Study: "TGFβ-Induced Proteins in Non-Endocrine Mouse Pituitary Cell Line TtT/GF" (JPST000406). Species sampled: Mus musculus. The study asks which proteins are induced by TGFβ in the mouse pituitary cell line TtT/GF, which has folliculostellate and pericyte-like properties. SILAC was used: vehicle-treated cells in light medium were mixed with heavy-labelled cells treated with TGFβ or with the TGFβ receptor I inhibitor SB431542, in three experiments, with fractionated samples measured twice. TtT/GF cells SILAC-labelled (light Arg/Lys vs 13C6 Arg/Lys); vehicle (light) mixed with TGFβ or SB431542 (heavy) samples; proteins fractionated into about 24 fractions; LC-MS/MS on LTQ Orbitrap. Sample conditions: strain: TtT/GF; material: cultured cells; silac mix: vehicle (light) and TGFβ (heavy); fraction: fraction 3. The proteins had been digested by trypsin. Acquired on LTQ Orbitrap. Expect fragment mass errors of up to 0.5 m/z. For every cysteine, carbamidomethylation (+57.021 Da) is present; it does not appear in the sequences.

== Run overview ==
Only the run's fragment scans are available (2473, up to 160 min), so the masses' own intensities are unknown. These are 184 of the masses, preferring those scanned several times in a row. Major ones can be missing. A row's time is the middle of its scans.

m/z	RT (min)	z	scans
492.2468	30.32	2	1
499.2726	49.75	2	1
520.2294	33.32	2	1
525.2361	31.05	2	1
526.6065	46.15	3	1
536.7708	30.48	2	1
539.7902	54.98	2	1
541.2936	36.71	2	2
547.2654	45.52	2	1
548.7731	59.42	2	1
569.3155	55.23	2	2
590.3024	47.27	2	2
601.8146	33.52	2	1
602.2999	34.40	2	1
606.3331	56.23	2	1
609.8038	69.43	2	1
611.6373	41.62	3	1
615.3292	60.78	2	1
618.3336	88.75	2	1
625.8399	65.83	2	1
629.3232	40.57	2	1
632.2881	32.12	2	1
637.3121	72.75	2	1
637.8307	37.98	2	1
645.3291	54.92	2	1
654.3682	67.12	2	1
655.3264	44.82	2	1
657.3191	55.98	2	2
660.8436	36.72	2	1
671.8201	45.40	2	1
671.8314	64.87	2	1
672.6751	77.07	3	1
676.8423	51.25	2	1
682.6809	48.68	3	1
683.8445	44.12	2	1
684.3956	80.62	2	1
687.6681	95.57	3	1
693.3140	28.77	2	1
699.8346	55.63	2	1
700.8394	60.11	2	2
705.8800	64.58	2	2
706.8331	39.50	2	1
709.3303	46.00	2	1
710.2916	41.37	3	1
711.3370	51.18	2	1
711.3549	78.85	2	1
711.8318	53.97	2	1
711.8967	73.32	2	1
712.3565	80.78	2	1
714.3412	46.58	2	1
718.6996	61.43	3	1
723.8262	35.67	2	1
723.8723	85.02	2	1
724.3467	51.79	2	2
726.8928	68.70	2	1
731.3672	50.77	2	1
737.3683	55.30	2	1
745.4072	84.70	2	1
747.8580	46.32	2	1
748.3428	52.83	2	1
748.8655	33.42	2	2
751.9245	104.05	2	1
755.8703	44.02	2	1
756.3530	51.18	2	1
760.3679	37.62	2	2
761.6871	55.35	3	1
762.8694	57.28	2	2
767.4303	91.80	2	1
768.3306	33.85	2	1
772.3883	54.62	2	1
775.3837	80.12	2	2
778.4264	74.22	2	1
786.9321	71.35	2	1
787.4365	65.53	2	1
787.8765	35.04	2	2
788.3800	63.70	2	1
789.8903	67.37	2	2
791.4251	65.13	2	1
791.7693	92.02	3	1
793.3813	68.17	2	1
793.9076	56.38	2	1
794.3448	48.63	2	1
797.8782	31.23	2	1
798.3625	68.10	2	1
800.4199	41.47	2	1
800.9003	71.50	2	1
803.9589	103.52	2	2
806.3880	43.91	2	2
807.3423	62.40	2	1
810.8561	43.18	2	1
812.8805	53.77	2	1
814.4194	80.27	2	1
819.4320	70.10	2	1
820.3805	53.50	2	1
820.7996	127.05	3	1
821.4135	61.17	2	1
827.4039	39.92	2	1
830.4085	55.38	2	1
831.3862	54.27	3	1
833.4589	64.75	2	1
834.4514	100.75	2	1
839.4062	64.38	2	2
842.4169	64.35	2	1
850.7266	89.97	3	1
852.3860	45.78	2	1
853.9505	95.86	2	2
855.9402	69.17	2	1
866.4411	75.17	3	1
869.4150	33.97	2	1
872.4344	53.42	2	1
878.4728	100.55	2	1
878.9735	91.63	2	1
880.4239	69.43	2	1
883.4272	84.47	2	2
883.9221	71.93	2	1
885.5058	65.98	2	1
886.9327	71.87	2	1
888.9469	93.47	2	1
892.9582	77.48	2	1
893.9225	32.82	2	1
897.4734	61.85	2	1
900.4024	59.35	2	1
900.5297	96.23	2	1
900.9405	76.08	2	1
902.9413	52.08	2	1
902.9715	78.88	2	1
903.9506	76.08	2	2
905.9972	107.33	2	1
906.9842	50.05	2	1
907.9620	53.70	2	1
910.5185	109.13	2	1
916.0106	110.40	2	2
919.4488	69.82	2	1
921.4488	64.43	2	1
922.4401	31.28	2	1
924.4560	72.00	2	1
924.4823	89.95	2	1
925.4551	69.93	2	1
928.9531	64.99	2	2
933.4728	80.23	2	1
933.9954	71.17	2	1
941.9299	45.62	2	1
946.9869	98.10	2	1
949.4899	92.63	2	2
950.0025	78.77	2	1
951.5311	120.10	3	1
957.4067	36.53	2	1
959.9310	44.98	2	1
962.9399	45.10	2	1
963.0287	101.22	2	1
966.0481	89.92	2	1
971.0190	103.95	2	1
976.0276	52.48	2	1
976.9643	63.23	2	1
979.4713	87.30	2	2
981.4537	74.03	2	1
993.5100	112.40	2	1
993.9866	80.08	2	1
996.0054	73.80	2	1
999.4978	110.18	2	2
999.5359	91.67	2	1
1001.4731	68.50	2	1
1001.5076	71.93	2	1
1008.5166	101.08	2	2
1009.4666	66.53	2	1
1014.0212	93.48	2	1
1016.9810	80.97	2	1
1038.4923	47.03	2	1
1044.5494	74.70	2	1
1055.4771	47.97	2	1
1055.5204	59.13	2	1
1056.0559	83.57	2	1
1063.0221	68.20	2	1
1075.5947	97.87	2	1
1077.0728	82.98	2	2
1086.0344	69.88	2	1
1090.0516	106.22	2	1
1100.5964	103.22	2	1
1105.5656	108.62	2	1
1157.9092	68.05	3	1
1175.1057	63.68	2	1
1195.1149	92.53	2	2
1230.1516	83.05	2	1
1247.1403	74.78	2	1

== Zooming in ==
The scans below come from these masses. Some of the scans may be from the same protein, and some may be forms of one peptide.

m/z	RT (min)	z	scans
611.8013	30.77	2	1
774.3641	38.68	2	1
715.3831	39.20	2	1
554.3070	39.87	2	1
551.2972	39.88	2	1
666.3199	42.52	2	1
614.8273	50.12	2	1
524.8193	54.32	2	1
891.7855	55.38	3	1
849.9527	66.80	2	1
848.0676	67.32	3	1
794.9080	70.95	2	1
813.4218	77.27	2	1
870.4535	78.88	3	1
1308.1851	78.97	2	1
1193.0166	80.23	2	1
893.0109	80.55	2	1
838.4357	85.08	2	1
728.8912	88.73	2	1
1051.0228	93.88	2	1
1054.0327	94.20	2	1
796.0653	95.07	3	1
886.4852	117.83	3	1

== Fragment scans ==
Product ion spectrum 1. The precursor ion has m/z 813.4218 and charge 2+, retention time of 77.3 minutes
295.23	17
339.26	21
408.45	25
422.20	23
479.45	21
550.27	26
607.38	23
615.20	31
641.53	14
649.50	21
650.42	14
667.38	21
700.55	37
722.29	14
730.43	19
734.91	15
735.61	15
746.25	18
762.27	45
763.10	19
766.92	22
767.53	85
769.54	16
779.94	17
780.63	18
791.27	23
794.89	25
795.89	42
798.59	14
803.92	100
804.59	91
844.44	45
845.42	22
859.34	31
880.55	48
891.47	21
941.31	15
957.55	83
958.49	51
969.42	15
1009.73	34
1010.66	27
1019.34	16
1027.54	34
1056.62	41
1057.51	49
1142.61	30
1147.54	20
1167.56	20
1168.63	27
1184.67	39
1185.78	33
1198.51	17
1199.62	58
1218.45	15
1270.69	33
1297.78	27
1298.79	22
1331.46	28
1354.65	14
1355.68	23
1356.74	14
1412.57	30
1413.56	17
Assigned peaks:
295.23	y2 +NR(+6)
479.45	y4 +AL
607.38	y5 +Q
767.53	y6 +C
880.55	y7 +I
1027.54	y8 +F
1142.61	y9 +D
1199.62	y10 +G
1270.69	y11 +A
700.55	y12^2 +E
859.34	b8
1147.54	b10 +CQ
339.26	b3-NH3
804.59	parent-H2O^2
ID: LLEAGDFICQALNR(+6)
Confidence in the match: firm, 99%

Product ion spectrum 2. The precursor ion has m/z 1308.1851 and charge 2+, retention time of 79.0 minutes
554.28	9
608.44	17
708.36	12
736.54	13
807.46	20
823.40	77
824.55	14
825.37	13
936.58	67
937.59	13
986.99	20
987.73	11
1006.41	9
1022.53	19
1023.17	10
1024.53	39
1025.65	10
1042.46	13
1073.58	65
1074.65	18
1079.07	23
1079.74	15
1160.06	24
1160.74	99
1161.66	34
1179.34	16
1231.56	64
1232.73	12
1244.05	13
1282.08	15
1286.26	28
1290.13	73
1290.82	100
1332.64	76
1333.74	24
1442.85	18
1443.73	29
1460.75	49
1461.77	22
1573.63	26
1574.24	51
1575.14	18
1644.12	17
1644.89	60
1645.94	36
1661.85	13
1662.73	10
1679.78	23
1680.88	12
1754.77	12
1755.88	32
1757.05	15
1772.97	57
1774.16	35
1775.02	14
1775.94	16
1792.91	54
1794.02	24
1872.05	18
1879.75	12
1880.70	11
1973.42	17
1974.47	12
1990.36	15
Assigned peaks:
608.44	y5
736.54	y6 +Q
823.40	y7 +S
936.58	y8 +L
1073.58	y9 +H
1160.74	y10 +S
1231.56	y11 +A
1332.64	y12 +T
1460.75	y13 +Q
1573.63	y14 +L
1644.89	y15 +A
1772.97	y16 +Q
1872.05	y17 +V
986.99	y18^2 +T
1022.53	y19^2 +A
1079.07	y20^2 +L
1179.34	y22^2 +TV
1244.05	y23^2 +E
1042.46	b10
1679.78	b16
1792.91	b17 +L
1879.75	b18 +S
1443.73	y13-NH3
554.28	b5-H2O
1024.53	b10-H2O
1661.85	b16-H2O
824.55	y7 iso1
937.59	y8 iso1
1074.65	y9 iso1
1161.66	y10 iso1
1232.73	y11 iso1
1333.74	y12 iso1
1461.77	y13 iso1
1645.94	y15 iso1
1662.73	b16-H2O iso1
1680.88	b16 iso1
1774.16	y16 iso1
1794.02	b17 iso1
1880.70	b18 iso1
ID: EETVLATVQALQTASHLSQQADLR(+6)
Confidence in the match: firm, 99%

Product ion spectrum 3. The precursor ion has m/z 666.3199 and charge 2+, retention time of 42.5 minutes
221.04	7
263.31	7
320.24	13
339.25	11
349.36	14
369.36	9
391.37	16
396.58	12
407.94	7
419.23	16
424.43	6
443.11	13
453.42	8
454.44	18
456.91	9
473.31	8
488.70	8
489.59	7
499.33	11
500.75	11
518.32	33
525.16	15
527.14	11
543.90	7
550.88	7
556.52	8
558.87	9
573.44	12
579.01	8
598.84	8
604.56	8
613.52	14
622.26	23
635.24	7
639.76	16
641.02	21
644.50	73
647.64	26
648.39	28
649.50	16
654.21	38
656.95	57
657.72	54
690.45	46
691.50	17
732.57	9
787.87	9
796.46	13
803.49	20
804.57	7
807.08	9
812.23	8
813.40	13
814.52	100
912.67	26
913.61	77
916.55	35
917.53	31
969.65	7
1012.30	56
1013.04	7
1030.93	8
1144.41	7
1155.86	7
Assigned peaks:
339.25	y3 +TGR(+6)
454.44	y4 +D
525.16	y5 +A
654.21	y6 +E
814.52	y7 +C
407.94	y7^2
913.61	y8 +V
1012.30	y9 +V
556.52	y10^2 +V
320.24	b3 +YGV
419.23	b4 +V
518.32	b5 +V
391.37	a4
656.95	parent-H2O^2
ID: YGVVVCEADTGR(+6)
Confidence in the match: firm, 99%

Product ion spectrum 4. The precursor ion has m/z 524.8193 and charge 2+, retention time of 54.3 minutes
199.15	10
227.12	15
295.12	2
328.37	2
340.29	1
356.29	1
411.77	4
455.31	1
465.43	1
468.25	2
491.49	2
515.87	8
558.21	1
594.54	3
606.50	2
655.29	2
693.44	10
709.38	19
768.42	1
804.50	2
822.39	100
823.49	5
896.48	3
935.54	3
Assigned peaks:
594.54	y5
709.38	y6 +D
822.39	y7 +I
411.77	y7^2
935.54	y8 +L
227.12	b2 +LL
340.29	b3 +I
455.31	b4 +D
768.42	b7 +EAI
896.48	b8 +Q
804.50	y7-H2O
199.15	a2
515.87	parent-H2O^2
823.49	y7 iso1
ID: LLIDEAIQK(+6)
Confidence in the match: firm, 99%

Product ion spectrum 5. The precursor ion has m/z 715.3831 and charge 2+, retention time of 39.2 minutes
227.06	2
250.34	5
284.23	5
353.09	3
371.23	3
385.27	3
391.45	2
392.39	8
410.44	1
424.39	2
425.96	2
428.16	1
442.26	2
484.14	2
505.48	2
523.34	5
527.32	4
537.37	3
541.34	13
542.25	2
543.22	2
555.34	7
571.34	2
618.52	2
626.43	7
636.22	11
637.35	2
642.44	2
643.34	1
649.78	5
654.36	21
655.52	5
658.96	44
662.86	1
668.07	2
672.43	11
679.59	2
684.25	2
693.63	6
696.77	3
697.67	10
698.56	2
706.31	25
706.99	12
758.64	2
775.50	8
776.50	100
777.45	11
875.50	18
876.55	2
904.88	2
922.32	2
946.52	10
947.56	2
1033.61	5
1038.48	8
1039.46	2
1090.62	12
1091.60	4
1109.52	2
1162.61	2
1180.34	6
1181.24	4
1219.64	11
Assigned peaks:
250.34	y2 +PK(+6)
392.39	y4 +AA
776.50	y8
875.50	y9 +V
946.52	y10 +A
1033.61	y11 +S
1090.62	y12 +G
1219.64	y13 +E
658.96	y14^2 +P
484.14	b5
555.34	b6 +A
654.36	b7 +V
1038.48	b11
1109.52	b12 +A
537.37	b6-H2O
636.22	b7-H2O
1162.61	b13-H2O
527.32	a6
626.43	a7
706.31	parent-H2O^2
637.35	b7-H2O iso1
655.52	b7 iso1
777.45	y8 iso1
876.55	y9 iso1
947.56	y10 iso1
1039.46	b11 iso1
ID: IPEGSAVPATDAAPK(+6)
Confidence in the match: firm, 99%

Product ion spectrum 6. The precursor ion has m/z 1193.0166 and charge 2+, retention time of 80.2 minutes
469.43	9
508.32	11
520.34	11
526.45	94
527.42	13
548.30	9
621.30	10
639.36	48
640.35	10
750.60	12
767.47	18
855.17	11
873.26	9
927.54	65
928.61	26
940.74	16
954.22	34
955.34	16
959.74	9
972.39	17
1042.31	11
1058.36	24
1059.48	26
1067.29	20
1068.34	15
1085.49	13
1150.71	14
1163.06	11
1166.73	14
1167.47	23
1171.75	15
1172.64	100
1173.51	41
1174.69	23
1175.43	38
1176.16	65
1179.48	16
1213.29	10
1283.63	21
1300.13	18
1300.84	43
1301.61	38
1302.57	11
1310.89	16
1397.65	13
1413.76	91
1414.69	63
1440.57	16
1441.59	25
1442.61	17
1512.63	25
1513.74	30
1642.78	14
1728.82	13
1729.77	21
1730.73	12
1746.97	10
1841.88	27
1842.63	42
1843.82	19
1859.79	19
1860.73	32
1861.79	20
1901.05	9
Assigned peaks:
469.43	y4
526.45	y5 +G
639.36	y6 +I
767.47	y7 +Q
927.54	y8 +C
1058.36	y9 +M
1172.64	y10 +N
1300.84	y11 +Q
1413.76	y12 +L
1512.63	y13 +V
873.26	b7
972.39	b8 +V
1085.49	b9 +L
1746.97	b14
1859.79	b15 +I
508.32	y5-H2O
1283.63	y11-NH3
1440.57	b12-H2O
1441.59	b12-NH3
1729.77	b14-NH3
1841.88	b15-H2O
1728.82	y15 or b14-H2O
527.42	y5 iso1
640.35	y6 iso1
928.61	y8 iso1
1173.51	y10 iso1
1414.69	y12 iso1
1442.61	b12-NH3 iso1
1730.73	b14-NH3 iso1
ID: EGYCFSEVLQNMCQIGSSNR(+6)
Confidence in the match: firm, 99%

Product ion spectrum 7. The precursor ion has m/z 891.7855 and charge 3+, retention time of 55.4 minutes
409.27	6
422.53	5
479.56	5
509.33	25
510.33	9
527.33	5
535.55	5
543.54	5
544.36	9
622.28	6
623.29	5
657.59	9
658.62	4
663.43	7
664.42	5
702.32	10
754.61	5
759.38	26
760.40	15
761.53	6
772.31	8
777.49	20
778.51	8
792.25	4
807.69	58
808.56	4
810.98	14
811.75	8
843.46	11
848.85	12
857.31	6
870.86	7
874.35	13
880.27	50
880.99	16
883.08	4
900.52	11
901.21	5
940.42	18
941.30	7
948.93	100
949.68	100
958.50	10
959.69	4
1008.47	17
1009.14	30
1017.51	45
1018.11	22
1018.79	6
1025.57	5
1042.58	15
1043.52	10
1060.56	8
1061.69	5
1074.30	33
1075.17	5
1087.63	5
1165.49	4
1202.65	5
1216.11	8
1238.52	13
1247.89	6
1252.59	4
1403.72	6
Assigned peaks:
409.27	y3 +VER(+6)
543.54	y4 +K(+6)
657.59	y5 +N
772.31	y6 +D
843.46	y7 +A
958.50	y8 +D
1087.63	y9 +E
544.36	y9^2
1202.65	y10 +D
1403.72	y12 +SN
702.32	y12^2
807.69	y14^2 +PI
900.52	y16^2 +SV
948.93	y17^2 +P
1017.51	y18^2 +H
1074.30	y19^2 +L
1216.11	y22^2 +GNL
527.33	b5
777.49	b7 +LH
874.35	b8 +P
1060.56	b10 +SV
1009.14	b19^2
509.33	b5-H2O
622.28	b6-H2O
1042.58	b10-H2O
1238.52	b23-H2O^2 or b23-NH3^2
510.33	b5-H2O iso1
658.62	y5 iso1
778.51	b7 iso1
959.69	y8 iso1
1043.52	b10-H2O iso1
1061.69	b10 iso1
ID: EIGNLLHPSVPISNDEDADNK(+6)VER(+6)
Confidence in the match: firm, 99%

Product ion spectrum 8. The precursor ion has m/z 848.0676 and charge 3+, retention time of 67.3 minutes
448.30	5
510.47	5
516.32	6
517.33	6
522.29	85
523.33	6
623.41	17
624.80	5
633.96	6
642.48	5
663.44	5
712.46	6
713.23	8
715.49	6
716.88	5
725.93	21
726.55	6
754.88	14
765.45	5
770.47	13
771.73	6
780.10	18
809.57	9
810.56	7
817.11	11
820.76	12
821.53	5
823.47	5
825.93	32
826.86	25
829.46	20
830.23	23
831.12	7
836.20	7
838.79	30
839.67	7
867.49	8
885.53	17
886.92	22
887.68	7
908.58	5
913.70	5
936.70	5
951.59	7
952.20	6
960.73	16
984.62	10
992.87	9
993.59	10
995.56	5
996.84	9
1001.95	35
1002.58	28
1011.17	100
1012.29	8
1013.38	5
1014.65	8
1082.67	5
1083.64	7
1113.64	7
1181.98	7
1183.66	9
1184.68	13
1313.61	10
Assigned peaks:
522.29	y4
623.41	y5 +T
770.47	y6 +F
885.53	y7 +D
984.62	y8 +V
1113.64	y9 +E
908.58	y16^2
1014.65	y18^2 +PD
633.96	b12^2
715.49	b13^2 +Y
780.10	b14^2 +E
829.46	b15^2 +V
886.92	b16^2 +D
960.73	b17^2 +F
1011.17	b18^2 +T
867.49	y7-H2O
1001.95	b18-H2O^2
523.33	y4 iso1
ID: ITYHPDGPEGQAYEVDFTPPFR(+6)
Confidence in the match: firm, 99%

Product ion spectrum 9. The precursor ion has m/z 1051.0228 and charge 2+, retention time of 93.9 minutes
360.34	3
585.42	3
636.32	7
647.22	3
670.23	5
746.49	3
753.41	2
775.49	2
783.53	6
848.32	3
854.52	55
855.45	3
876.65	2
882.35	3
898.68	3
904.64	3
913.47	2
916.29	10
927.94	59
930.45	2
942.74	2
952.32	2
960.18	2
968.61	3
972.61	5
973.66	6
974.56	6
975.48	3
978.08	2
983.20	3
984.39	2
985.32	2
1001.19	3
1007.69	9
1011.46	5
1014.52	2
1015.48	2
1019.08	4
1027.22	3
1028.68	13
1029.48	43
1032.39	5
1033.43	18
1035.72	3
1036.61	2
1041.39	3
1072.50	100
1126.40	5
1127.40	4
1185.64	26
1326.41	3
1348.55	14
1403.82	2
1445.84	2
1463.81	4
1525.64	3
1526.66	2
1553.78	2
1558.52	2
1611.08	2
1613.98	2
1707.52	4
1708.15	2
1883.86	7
Assigned peaks:
647.22	y6
775.49	y7 +Q
904.64	y8 +E
1072.50	y10 +PA
1185.64	y11 +L
1348.55	y12 +Y
1463.81	y13 +D
854.52	y15^2 +PF
927.94	y16^2 +F
753.41	b6
916.29	b7 +Y
1029.48	b8 +L
1126.40	b9 +P
1326.41	b11 +AE
1553.78	b13 +QV
1883.86	b16 +CAV
1011.46	b8-H2O
1525.64	a13
ID: FVFPFDYLPAEQVCAVAK
Confidence in the match: firm, 99%

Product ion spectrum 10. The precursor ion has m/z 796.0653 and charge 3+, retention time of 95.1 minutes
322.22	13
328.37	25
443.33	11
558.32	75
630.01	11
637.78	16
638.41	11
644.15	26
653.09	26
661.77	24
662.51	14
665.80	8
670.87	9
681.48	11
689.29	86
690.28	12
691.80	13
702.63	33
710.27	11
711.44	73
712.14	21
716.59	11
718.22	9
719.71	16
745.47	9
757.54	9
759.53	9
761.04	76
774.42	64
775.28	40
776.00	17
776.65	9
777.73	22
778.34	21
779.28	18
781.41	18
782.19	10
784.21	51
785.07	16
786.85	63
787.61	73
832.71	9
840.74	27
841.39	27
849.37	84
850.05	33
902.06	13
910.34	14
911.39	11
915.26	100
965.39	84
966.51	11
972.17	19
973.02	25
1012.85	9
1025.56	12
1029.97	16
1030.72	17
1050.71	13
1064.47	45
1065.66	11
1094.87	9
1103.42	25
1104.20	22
Assigned peaks:
558.32	y4
689.29	y5 +M
965.39	y7 +YL
1064.47	y8 +V
681.48	y11^2 +PSL
1025.56	b9
661.77	b12^2 +PSL
711.44	b13^2 +V
849.37	b15^2 +YL
915.26	b16^2 +M
1029.97	b18^2 +DD
1103.42	b19^2 +F
443.33	y3 or b4
690.28	y5 iso1
966.51	y7 iso1
1065.66	y8 iso1
ID: AELEHIAFNPSLVYLMDDFR(+6)
Confidence in the match: firm, 99%

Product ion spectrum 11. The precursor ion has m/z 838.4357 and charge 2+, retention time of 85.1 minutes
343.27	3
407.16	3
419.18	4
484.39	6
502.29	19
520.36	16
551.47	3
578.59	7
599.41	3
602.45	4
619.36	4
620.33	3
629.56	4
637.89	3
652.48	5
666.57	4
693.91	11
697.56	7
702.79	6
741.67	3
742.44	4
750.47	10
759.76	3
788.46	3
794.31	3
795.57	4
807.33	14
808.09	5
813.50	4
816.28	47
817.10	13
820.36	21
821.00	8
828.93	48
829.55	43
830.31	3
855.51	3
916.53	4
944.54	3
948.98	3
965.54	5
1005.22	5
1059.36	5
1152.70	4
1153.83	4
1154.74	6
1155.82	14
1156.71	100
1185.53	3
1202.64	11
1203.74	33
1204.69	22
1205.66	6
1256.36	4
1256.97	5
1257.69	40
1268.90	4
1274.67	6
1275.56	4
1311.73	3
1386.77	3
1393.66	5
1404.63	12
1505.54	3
Assigned peaks:
742.44	y6
813.50	y7 +A
944.54	y8 +M
1156.71	y10 +PD
1257.69	y11 +T
629.56	y11^2
1404.63	y12 +F
419.18	b4
520.36	b5 +T
1311.73	b12
795.57	y7-H2O
1386.77	y12-H2O
693.91	y12-H2O^2
750.47	y13-H2O^2
502.29	b5-H2O
599.41	b6-H2O
916.53	b9-H2O
829.55	parent-H2O^2
ID: TGLFTPDMAFETIVK(+6)
Confidence in the match: firm, 99%

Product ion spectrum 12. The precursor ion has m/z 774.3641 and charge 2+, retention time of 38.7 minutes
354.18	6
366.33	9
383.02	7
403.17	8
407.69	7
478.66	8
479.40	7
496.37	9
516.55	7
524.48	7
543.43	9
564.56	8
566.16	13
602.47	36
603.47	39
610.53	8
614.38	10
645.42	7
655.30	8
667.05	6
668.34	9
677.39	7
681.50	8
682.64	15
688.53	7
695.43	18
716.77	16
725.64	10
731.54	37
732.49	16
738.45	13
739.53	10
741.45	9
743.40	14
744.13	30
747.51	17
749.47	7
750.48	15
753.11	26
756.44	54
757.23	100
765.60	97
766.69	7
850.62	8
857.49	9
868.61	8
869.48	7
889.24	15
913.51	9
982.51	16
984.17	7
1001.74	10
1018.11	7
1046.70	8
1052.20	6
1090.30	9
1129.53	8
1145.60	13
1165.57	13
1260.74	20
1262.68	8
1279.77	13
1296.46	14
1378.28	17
Assigned peaks:
366.33	y3 +NVK(+6)
479.40	y4 +L
868.61	y8
982.51	y9 +N
1145.60	y10 +Y
1260.74	y11 +D
695.43	y12^2 +E
403.17	b4
566.16	b5 +Y
1296.46	b12
677.39	y6-NH3
765.60	parent-H2O^2
ID: SAEDYNSSNTLNVK(+6)
Confidence in the match: firm, 99%

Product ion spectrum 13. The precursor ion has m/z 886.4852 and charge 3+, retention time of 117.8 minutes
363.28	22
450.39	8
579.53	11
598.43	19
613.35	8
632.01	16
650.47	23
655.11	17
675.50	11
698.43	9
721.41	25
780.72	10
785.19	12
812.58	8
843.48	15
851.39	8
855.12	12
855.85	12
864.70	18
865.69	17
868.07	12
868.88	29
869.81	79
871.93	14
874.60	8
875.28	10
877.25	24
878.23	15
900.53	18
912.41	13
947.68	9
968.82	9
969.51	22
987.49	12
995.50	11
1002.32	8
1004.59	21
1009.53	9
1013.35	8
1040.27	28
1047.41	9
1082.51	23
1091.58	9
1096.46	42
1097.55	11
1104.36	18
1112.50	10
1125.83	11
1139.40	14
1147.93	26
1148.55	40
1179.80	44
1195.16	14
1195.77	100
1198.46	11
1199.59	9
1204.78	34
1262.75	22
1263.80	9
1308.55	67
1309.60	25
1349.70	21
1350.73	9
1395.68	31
Assigned peaks:
363.28	y3 +LPK(+6)
450.39	y4 +S
579.53	y5 +E
650.47	y6 +A
721.41	y7 +A
947.68	y9 +IL
1262.75	y12 +PAF
632.01	y12^2
1349.70	y13 +S
675.50	y13^2
1179.80	y22^2
613.35	b6
1096.46	b10
1308.55	b12 +VL
655.11	b12^2
1395.68	b13 +S
855.85	b16^2 +PAF
912.41	b17^2 +I
969.51	b18^2 +L
1004.59	b19^2 +A
1040.27	b20^2 +A
1148.55	b22^2 +ES
1204.78	b23^2 +L
698.43	b13^2 or a7
1195.77	b11 or b23-H2O^2
1097.55	b10 iso1
1263.80	y12 iso1
1309.60	b12 iso1
1350.73	y13 iso1
ID: NANPSELEQIVLSPAFILAAESLPK(+6)
Confidence in the match: firm, 99%

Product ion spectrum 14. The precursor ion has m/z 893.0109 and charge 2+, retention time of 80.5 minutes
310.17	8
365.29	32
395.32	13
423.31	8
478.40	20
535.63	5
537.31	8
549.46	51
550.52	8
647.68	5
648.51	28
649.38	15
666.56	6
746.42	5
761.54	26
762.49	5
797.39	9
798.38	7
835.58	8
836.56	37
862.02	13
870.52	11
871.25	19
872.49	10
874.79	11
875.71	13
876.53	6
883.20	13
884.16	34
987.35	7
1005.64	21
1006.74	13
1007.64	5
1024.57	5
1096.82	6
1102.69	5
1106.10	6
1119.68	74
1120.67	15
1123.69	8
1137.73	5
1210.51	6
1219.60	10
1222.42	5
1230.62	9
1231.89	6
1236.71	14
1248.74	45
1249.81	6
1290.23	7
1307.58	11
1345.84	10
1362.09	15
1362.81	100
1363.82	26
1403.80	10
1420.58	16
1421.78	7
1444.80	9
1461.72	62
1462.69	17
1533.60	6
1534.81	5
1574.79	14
Assigned peaks:
365.29	y3 +IAR(+6)
478.40	y4 +I
549.46	y5 +A
648.51	y6 +V
761.54	y7 +L
1005.64	y9 +DE
1119.68	y10 +N
1248.74	y11 +E
1362.81	y12 +N
1461.72	y13 +V
1574.79	y14 +I
836.56	y15^2 +P
423.31	b4
537.31	b5 +N
666.56	b6 +E
1024.57	b9 +NDE
1137.73	b10 +L
1236.71	b11 +V
1307.58	b12 +A
1102.69	y10-NH3
1230.62	y11-H2O
1444.80	y13-NH3
1219.60	b11-NH3
1403.80	b13-NH3
395.32	a4
884.16	parent-H2O^2
550.52	y5 iso1
1006.74	y9 iso1
1120.67	y10 iso1
1249.81	y11 iso1
1363.82	y12 iso1
1462.69	y13 iso1
ID: LPIVNENDELVAIIAR(+6)
Confidence in the match: firm, 99%

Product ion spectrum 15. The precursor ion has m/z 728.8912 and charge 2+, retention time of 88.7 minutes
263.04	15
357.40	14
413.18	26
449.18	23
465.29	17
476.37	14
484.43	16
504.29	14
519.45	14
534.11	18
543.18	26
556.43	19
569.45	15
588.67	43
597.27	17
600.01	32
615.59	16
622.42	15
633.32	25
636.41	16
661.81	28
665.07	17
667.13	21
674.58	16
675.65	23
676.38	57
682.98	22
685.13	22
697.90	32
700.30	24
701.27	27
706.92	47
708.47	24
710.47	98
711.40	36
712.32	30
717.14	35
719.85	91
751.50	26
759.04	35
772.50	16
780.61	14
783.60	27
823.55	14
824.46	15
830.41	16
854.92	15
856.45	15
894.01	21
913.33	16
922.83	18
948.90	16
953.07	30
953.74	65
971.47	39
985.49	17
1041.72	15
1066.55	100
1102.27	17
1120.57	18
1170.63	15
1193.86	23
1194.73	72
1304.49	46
Assigned peaks:
465.29	y4
824.46	y7 +DML
953.74	y8 +E
1066.55	y9 +L
534.11	y9^2
569.45	y10^2 +A
1194.73	y11 +G
263.04	b2 +YV
504.29	b5 +GAL
633.32	b6 +E
1120.57	b10
1304.49	b12 +AL
476.37	a5
719.85	parent-H2O^2
ID: YVGALEDMLQALK(+6)
Confidence in the match: firm, 99%

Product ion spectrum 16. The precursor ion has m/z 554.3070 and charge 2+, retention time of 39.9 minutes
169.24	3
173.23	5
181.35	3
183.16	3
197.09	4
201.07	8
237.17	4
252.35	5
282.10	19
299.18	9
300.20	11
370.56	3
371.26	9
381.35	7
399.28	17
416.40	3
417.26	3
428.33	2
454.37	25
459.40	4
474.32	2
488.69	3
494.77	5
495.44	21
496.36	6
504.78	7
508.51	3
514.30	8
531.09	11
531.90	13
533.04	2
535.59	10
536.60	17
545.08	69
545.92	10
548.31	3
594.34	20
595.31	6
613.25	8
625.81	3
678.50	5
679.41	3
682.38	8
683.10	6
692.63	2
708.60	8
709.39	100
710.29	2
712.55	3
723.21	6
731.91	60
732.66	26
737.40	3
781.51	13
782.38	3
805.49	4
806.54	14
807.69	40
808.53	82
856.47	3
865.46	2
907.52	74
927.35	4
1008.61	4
Assigned peaks:
495.44	y4
594.34	y5 +V
709.39	y6 +D
808.53	y7 +V
907.52	y8 +V
454.37	y8^2
1008.61	y9 +T
504.78	y9^2
201.07	b2 +VT
300.20	b3 +V
399.28	b4 +V
514.30	b5 +D
856.47	b8 +VNE
183.16	b2-H2O
282.10	b3-H2O
173.23	a2
371.26	a4
545.08	parent-H2O^2
710.29	y6 iso1
ID: VTVVDVNEAR(+6)
Confidence in the match: firm, 99%

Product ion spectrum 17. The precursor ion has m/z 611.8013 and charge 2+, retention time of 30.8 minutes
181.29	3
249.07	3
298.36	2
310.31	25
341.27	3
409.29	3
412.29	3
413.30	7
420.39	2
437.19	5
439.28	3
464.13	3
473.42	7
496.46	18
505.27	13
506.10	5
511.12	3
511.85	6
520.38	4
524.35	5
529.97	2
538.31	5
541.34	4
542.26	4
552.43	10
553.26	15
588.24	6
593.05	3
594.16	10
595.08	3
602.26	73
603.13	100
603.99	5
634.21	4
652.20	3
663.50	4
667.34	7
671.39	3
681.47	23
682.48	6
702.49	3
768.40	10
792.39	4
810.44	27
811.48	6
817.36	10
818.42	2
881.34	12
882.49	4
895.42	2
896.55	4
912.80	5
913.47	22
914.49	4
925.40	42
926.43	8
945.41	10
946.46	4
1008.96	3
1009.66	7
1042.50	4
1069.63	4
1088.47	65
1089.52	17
Assigned peaks:
181.29	y1 +R(+6)
310.31	y2 +E
439.28	y3 +E
552.43	y4 +L
681.47	y5 +E
341.27	y5^2
810.44	y6 +E
925.40	y7 +D
1088.47	y8 +Y
298.36	b2 +K(+6)Y
413.30	b3 +D
671.39	b5 +EE
913.47	b7 +LE
1042.50	b8 +E
663.50	y5-H2O
792.39	y6-H2O
524.35	b4-H2O
895.42	b7-H2O
896.55	b7-NH3
603.13	parent-H2O^2
682.48	y5 iso1
811.48	y6 iso1
914.49	b7 iso1
926.43	y7 iso1
1089.52	y8 iso1
ID: K(+6)YDEELEER(+6)
Confidence in the match: firm, 99%

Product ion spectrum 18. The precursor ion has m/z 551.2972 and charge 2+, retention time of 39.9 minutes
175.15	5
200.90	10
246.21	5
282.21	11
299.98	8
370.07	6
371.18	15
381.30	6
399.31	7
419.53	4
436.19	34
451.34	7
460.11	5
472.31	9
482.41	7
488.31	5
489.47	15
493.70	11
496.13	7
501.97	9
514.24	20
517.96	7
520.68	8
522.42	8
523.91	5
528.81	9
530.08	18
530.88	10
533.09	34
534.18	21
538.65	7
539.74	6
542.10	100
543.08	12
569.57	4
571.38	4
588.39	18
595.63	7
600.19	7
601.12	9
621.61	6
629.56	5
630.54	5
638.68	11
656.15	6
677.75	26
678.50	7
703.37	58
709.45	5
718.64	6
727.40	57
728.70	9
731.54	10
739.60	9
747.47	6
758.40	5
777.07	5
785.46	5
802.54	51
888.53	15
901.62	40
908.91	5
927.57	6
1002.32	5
Compared with scan 16, this peptide measures about 6.02 Da lighter. Shared peaks include that scan's b4 and b5. Moved by the same mass: that scan's y4 to 489.47, y5 to 588.39, y6 to 703.37, y7 to 802.54, y8 to 901.62.
Assigned peaks:
175.15	y1 +R
246.21	y2 +A
489.47	y4 +NE
588.39	y5 +V
703.37	y6 +D
802.54	y7 +V
901.62	y8 +V
451.34	y8^2
501.97	y9^2 +T
399.31	b4
514.24	b5 +D
727.40	b7 +VN
927.57	b9 +EA
472.31	y4-NH3
571.38	y5-NH3
785.46	y7-NH3
282.21	b3-H2O
381.30	b4-H2O
709.45	b7-H2O
371.18	a4
542.10	parent-H2O^2
ID: VTVVDVNEAR
Confidence in the match: firm, 99%

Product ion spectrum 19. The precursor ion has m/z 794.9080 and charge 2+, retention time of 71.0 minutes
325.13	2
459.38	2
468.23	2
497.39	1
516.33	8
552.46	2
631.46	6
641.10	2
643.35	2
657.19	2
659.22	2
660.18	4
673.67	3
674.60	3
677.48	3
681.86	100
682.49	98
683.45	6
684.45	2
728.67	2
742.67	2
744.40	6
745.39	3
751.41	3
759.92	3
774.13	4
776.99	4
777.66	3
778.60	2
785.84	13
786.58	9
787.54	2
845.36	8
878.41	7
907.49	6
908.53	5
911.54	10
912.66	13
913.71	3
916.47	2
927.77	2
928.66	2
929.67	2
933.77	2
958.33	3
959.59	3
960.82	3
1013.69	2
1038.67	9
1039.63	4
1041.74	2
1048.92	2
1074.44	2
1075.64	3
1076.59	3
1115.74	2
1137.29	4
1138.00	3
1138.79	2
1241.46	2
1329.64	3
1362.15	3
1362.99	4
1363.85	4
Assigned peaks:
516.33	y4
631.46	y5 +D
744.40	y6 +L
907.49	y7 +Y
1038.67	y8 +M
681.86	y11^2 +PQV
682.49	b6
845.36	b7 +Y
785.84	parent-H2O^2
683.45	b6 iso1
745.39	y6 iso1
1039.63	y8 iso1
ID: LLPQVMYLDGYDR(+6)
Confidence in the match: firm, 99%

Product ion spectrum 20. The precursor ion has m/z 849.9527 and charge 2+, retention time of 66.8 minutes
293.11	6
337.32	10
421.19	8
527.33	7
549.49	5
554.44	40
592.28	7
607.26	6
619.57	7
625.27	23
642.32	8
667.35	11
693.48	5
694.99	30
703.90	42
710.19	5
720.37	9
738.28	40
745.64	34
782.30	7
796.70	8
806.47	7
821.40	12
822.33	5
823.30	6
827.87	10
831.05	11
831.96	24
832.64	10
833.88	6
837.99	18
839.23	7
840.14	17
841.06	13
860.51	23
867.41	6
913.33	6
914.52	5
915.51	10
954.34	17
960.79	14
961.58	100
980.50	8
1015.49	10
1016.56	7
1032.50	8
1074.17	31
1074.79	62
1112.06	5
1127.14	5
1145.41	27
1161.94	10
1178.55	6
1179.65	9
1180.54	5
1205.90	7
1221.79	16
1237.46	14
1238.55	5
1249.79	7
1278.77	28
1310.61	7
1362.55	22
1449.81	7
Assigned peaks:
337.32	y3 +SPK(+6)
549.49	y5 +VL
745.64	y7 +PV
860.51	y8 +D
961.58	y9 +T
1074.79	y10 +I
1221.79	y11 +F
1278.77	y12 +G
703.90	y13^2 +Q
293.11	b2 +YE
421.19	b3 +Q
625.27	b5 +GF
738.28	b6 +I
954.34	b8 +TD
1249.79	b11 +PVV
1362.55	b12 +L
1449.81	b13 +S
694.99	y13-H2O^2
607.26	b5-H2O
720.37	b6-H2O
821.40	b7-H2O
ID: YEQGFITDPVVLSPK(+6)
Confidence in the match: firm, 99%

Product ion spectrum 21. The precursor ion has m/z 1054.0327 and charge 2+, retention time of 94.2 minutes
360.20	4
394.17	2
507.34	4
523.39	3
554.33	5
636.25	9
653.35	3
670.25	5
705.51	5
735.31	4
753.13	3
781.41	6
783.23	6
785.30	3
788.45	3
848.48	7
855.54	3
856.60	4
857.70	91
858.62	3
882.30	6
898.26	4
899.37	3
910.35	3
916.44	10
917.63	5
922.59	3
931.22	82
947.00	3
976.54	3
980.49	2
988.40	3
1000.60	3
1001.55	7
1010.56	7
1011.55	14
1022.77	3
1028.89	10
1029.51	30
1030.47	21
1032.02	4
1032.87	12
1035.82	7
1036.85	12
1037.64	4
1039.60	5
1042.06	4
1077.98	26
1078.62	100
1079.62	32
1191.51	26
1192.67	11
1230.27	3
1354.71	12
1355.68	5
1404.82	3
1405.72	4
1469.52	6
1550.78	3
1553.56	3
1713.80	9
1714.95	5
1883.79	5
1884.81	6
Relative to scan 9, the neutral mass is about 6.02 Da heavier. Shared peaks include that scan's b7, b8 and b16. Shifted by that mass: scan 9's y6 to 653.35, y7 to 781.41, y8 to 910.35, y10 to 1078.62, y11 to 1191.51.
Assigned peaks:
554.33	y5
653.35	y6 +V
781.41	y7 +Q
910.35	y8 +E
1078.62	y10 +PA
1191.51	y11 +L
1354.71	y12 +Y
857.70	y15^2 +PFD
931.22	y16^2 +F
980.49	y17^2 +V
394.17	b3 +FVF
916.44	b7
1029.51	b8 +L
1883.79	b16
636.25	y6-NH3
735.31	b6-H2O
898.26	b7-H2O
1011.55	b8-H2O
1001.55	a8
1713.80	b14 or y15
917.63	b7 iso1
1030.47	b8 iso1
1079.62	y10 iso1
1192.67	y11 iso1
1355.68	y12 iso1
1884.81	b16 iso1
ID: FVFPFDYLPAEQVCAVAK(+6)
Confidence in the match: firm, 99%

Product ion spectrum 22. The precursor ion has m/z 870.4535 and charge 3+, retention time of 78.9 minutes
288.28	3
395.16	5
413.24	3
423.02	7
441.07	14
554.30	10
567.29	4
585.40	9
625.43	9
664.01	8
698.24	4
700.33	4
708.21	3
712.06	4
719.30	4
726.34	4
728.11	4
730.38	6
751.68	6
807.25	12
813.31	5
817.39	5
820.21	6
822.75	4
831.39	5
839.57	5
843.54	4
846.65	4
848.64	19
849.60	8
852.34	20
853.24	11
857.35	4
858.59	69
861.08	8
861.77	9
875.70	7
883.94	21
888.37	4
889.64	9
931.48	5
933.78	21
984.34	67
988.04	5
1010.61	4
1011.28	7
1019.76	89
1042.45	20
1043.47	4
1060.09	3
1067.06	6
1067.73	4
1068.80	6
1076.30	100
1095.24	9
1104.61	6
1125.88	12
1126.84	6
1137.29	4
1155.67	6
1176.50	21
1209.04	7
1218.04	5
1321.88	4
Relative to scan 2, this peptide measures about 6.02 Da lighter. Shared peaks include scan 2's b10. Moved by the same mass, divided by the ion's charge: scan 2's y6 to 730.38, y7 to 817.39, y18^2 to 984.34, y19^2 to 1019.76, y20^2 to 1076.30.
Assigned peaks:
288.28	y2 +LR
730.38	y6
817.39	y7 +S
664.01	y12^2
728.11	y13^2 +Q
820.21	y15^2 +AL
883.94	y16^2 +Q
933.78	y17^2 +V
984.34	y18^2 +T
1019.76	y19^2 +A
1076.30	y20^2 +L
1125.88	y21^2 +V
1176.50	y22^2 +T
843.54	b8
1042.45	b10 +QA
1155.67	b11 +L
1068.80	b20^2
1218.04	b23^2 +ADL
585.40	y5-NH3
441.07	b4-H2O
554.30	b5-H2O
625.43	b6-H2O
726.34	b7-H2O
1095.24	b21-H2O^2
1043.47	b10 iso1
ID: EETVLATVQALQTASHLSQQADLR
Confidence in the match: firm, 99%

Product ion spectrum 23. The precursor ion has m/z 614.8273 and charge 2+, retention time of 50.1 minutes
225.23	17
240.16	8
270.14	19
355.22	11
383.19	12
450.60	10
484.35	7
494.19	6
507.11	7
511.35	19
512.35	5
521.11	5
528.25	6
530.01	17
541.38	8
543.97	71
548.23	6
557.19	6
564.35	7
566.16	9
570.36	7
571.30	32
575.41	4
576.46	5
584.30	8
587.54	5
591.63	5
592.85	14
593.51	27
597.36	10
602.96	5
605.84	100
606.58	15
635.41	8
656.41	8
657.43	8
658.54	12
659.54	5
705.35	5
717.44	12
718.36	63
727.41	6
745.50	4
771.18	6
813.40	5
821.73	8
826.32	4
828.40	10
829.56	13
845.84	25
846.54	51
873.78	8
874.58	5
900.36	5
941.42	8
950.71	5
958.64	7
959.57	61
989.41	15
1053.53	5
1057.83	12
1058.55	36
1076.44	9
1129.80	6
Assigned peaks:
240.16	y2 +SK(+6)
355.22	y3 +D
484.35	y4 +E
571.30	y5 +S
718.36	y6 +F
846.54	y7 +Q
959.57	y8 +I
1058.55	y9 +V
530.01	y9^2
1129.80	y10 +A
270.14	b3 +VAV
383.19	b4 +I
511.35	b5 +Q
658.54	b6 +F
745.50	b7 +S
989.41	b9 +ED
1076.44	b10 +S
828.40	y7-H2O
941.42	y8-H2O
494.19	b5-NH3
727.41	b7-H2O
717.44	a7
605.84	parent-H2O^2
512.35	b5 iso1
659.54	b6 iso1
ID: VAVIQFSEDSK(+6)
Confidence in the match: firm, 99%

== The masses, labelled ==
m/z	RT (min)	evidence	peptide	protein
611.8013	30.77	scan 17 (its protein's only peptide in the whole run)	K(+6)YDEELEER(+6)	Tagln (rests on one peptide)
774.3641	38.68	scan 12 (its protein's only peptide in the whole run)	SAEDYNSSNTLNVK(+6)	Pak1 (rests on one peptide)
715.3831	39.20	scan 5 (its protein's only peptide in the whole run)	IPEGSAVPATDAAPK(+6)	Septin9 (rests on one peptide)
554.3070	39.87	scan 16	VTVVDVNEAR(+6)	Ugdh
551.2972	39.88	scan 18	VTVVDVNEAR	Ugdh
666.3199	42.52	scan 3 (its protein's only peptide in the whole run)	YGVVVCEADTGR(+6)	Gmppb (rests on one peptide)
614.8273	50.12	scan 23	VAVIQFSEDSK(+6)	Col6a3
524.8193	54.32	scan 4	LLIDEAIQK(+6)	Sars1
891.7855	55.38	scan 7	EIGNLLHPSVPISNDEDADNK(+6)VER(+6)	Sars1
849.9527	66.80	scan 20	YEQGFITDPVVLSPK(+6)	Impdh2
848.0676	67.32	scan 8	ITYHPDGPEGQAYEVDFTPPFR(+6)	Kars1
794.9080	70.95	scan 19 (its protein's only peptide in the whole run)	LLPQVMYLDGYDR(+6)	Anp32a (rests on one peptide)
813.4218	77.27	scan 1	LLEAGDFICQALNR(+6)	Hmgcl
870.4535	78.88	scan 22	EETVLATVQALQTASHLSQQADLR	Rpn2
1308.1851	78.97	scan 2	EETVLATVQALQTASHLSQQADLR(+6)	Rpn2
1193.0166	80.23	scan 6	EGYCFSEVLQNMCQIGSSNR(+6)	Fbn1
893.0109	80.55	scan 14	LPIVNENDELVAIIAR(+6)	Impdh2
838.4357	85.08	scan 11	TGLFTPDMAFETIVK(+6)	Dnm1
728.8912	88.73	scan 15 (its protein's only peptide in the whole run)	YVGALEDMLQALK(+6)	Use1 (rests on one peptide)
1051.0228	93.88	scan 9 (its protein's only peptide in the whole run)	FVFPFDYLPAEQVCAVAK	Dysf (rests on one peptide)
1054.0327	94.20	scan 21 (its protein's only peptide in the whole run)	FVFPFDYLPAEQVCAVAK(+6)	Dysf (rests on one peptide)
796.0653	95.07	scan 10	AELEHIAFNPSLVYLMDDFR(+6)	Col6a3
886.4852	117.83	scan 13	NANPSELEQIVLSPAFILAAESLPK(+6)	Col6a3

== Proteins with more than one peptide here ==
- Scans 4 and 7: 2 peptides of Serine--tRNA ligase, cytoplasmic (Sars1, P26638). These scans cover residues 108-116 and 134-157 of its 512 residues.
- Scans 10, 13 and 23: 3 peptides of Collagen alpha-3(VI) chain (Col6a3, E9PWQ3). These scans cover residues 783-802, 976-1000 and 1268-1278 of its 3284 residues.
- Scans 14 and 20: 2 peptides of Inosine-5'-monophosphate dehydrogenase 2 (Impdh2, P24547). These scans cover residues 110-124 and 209-224 of its 514 residues.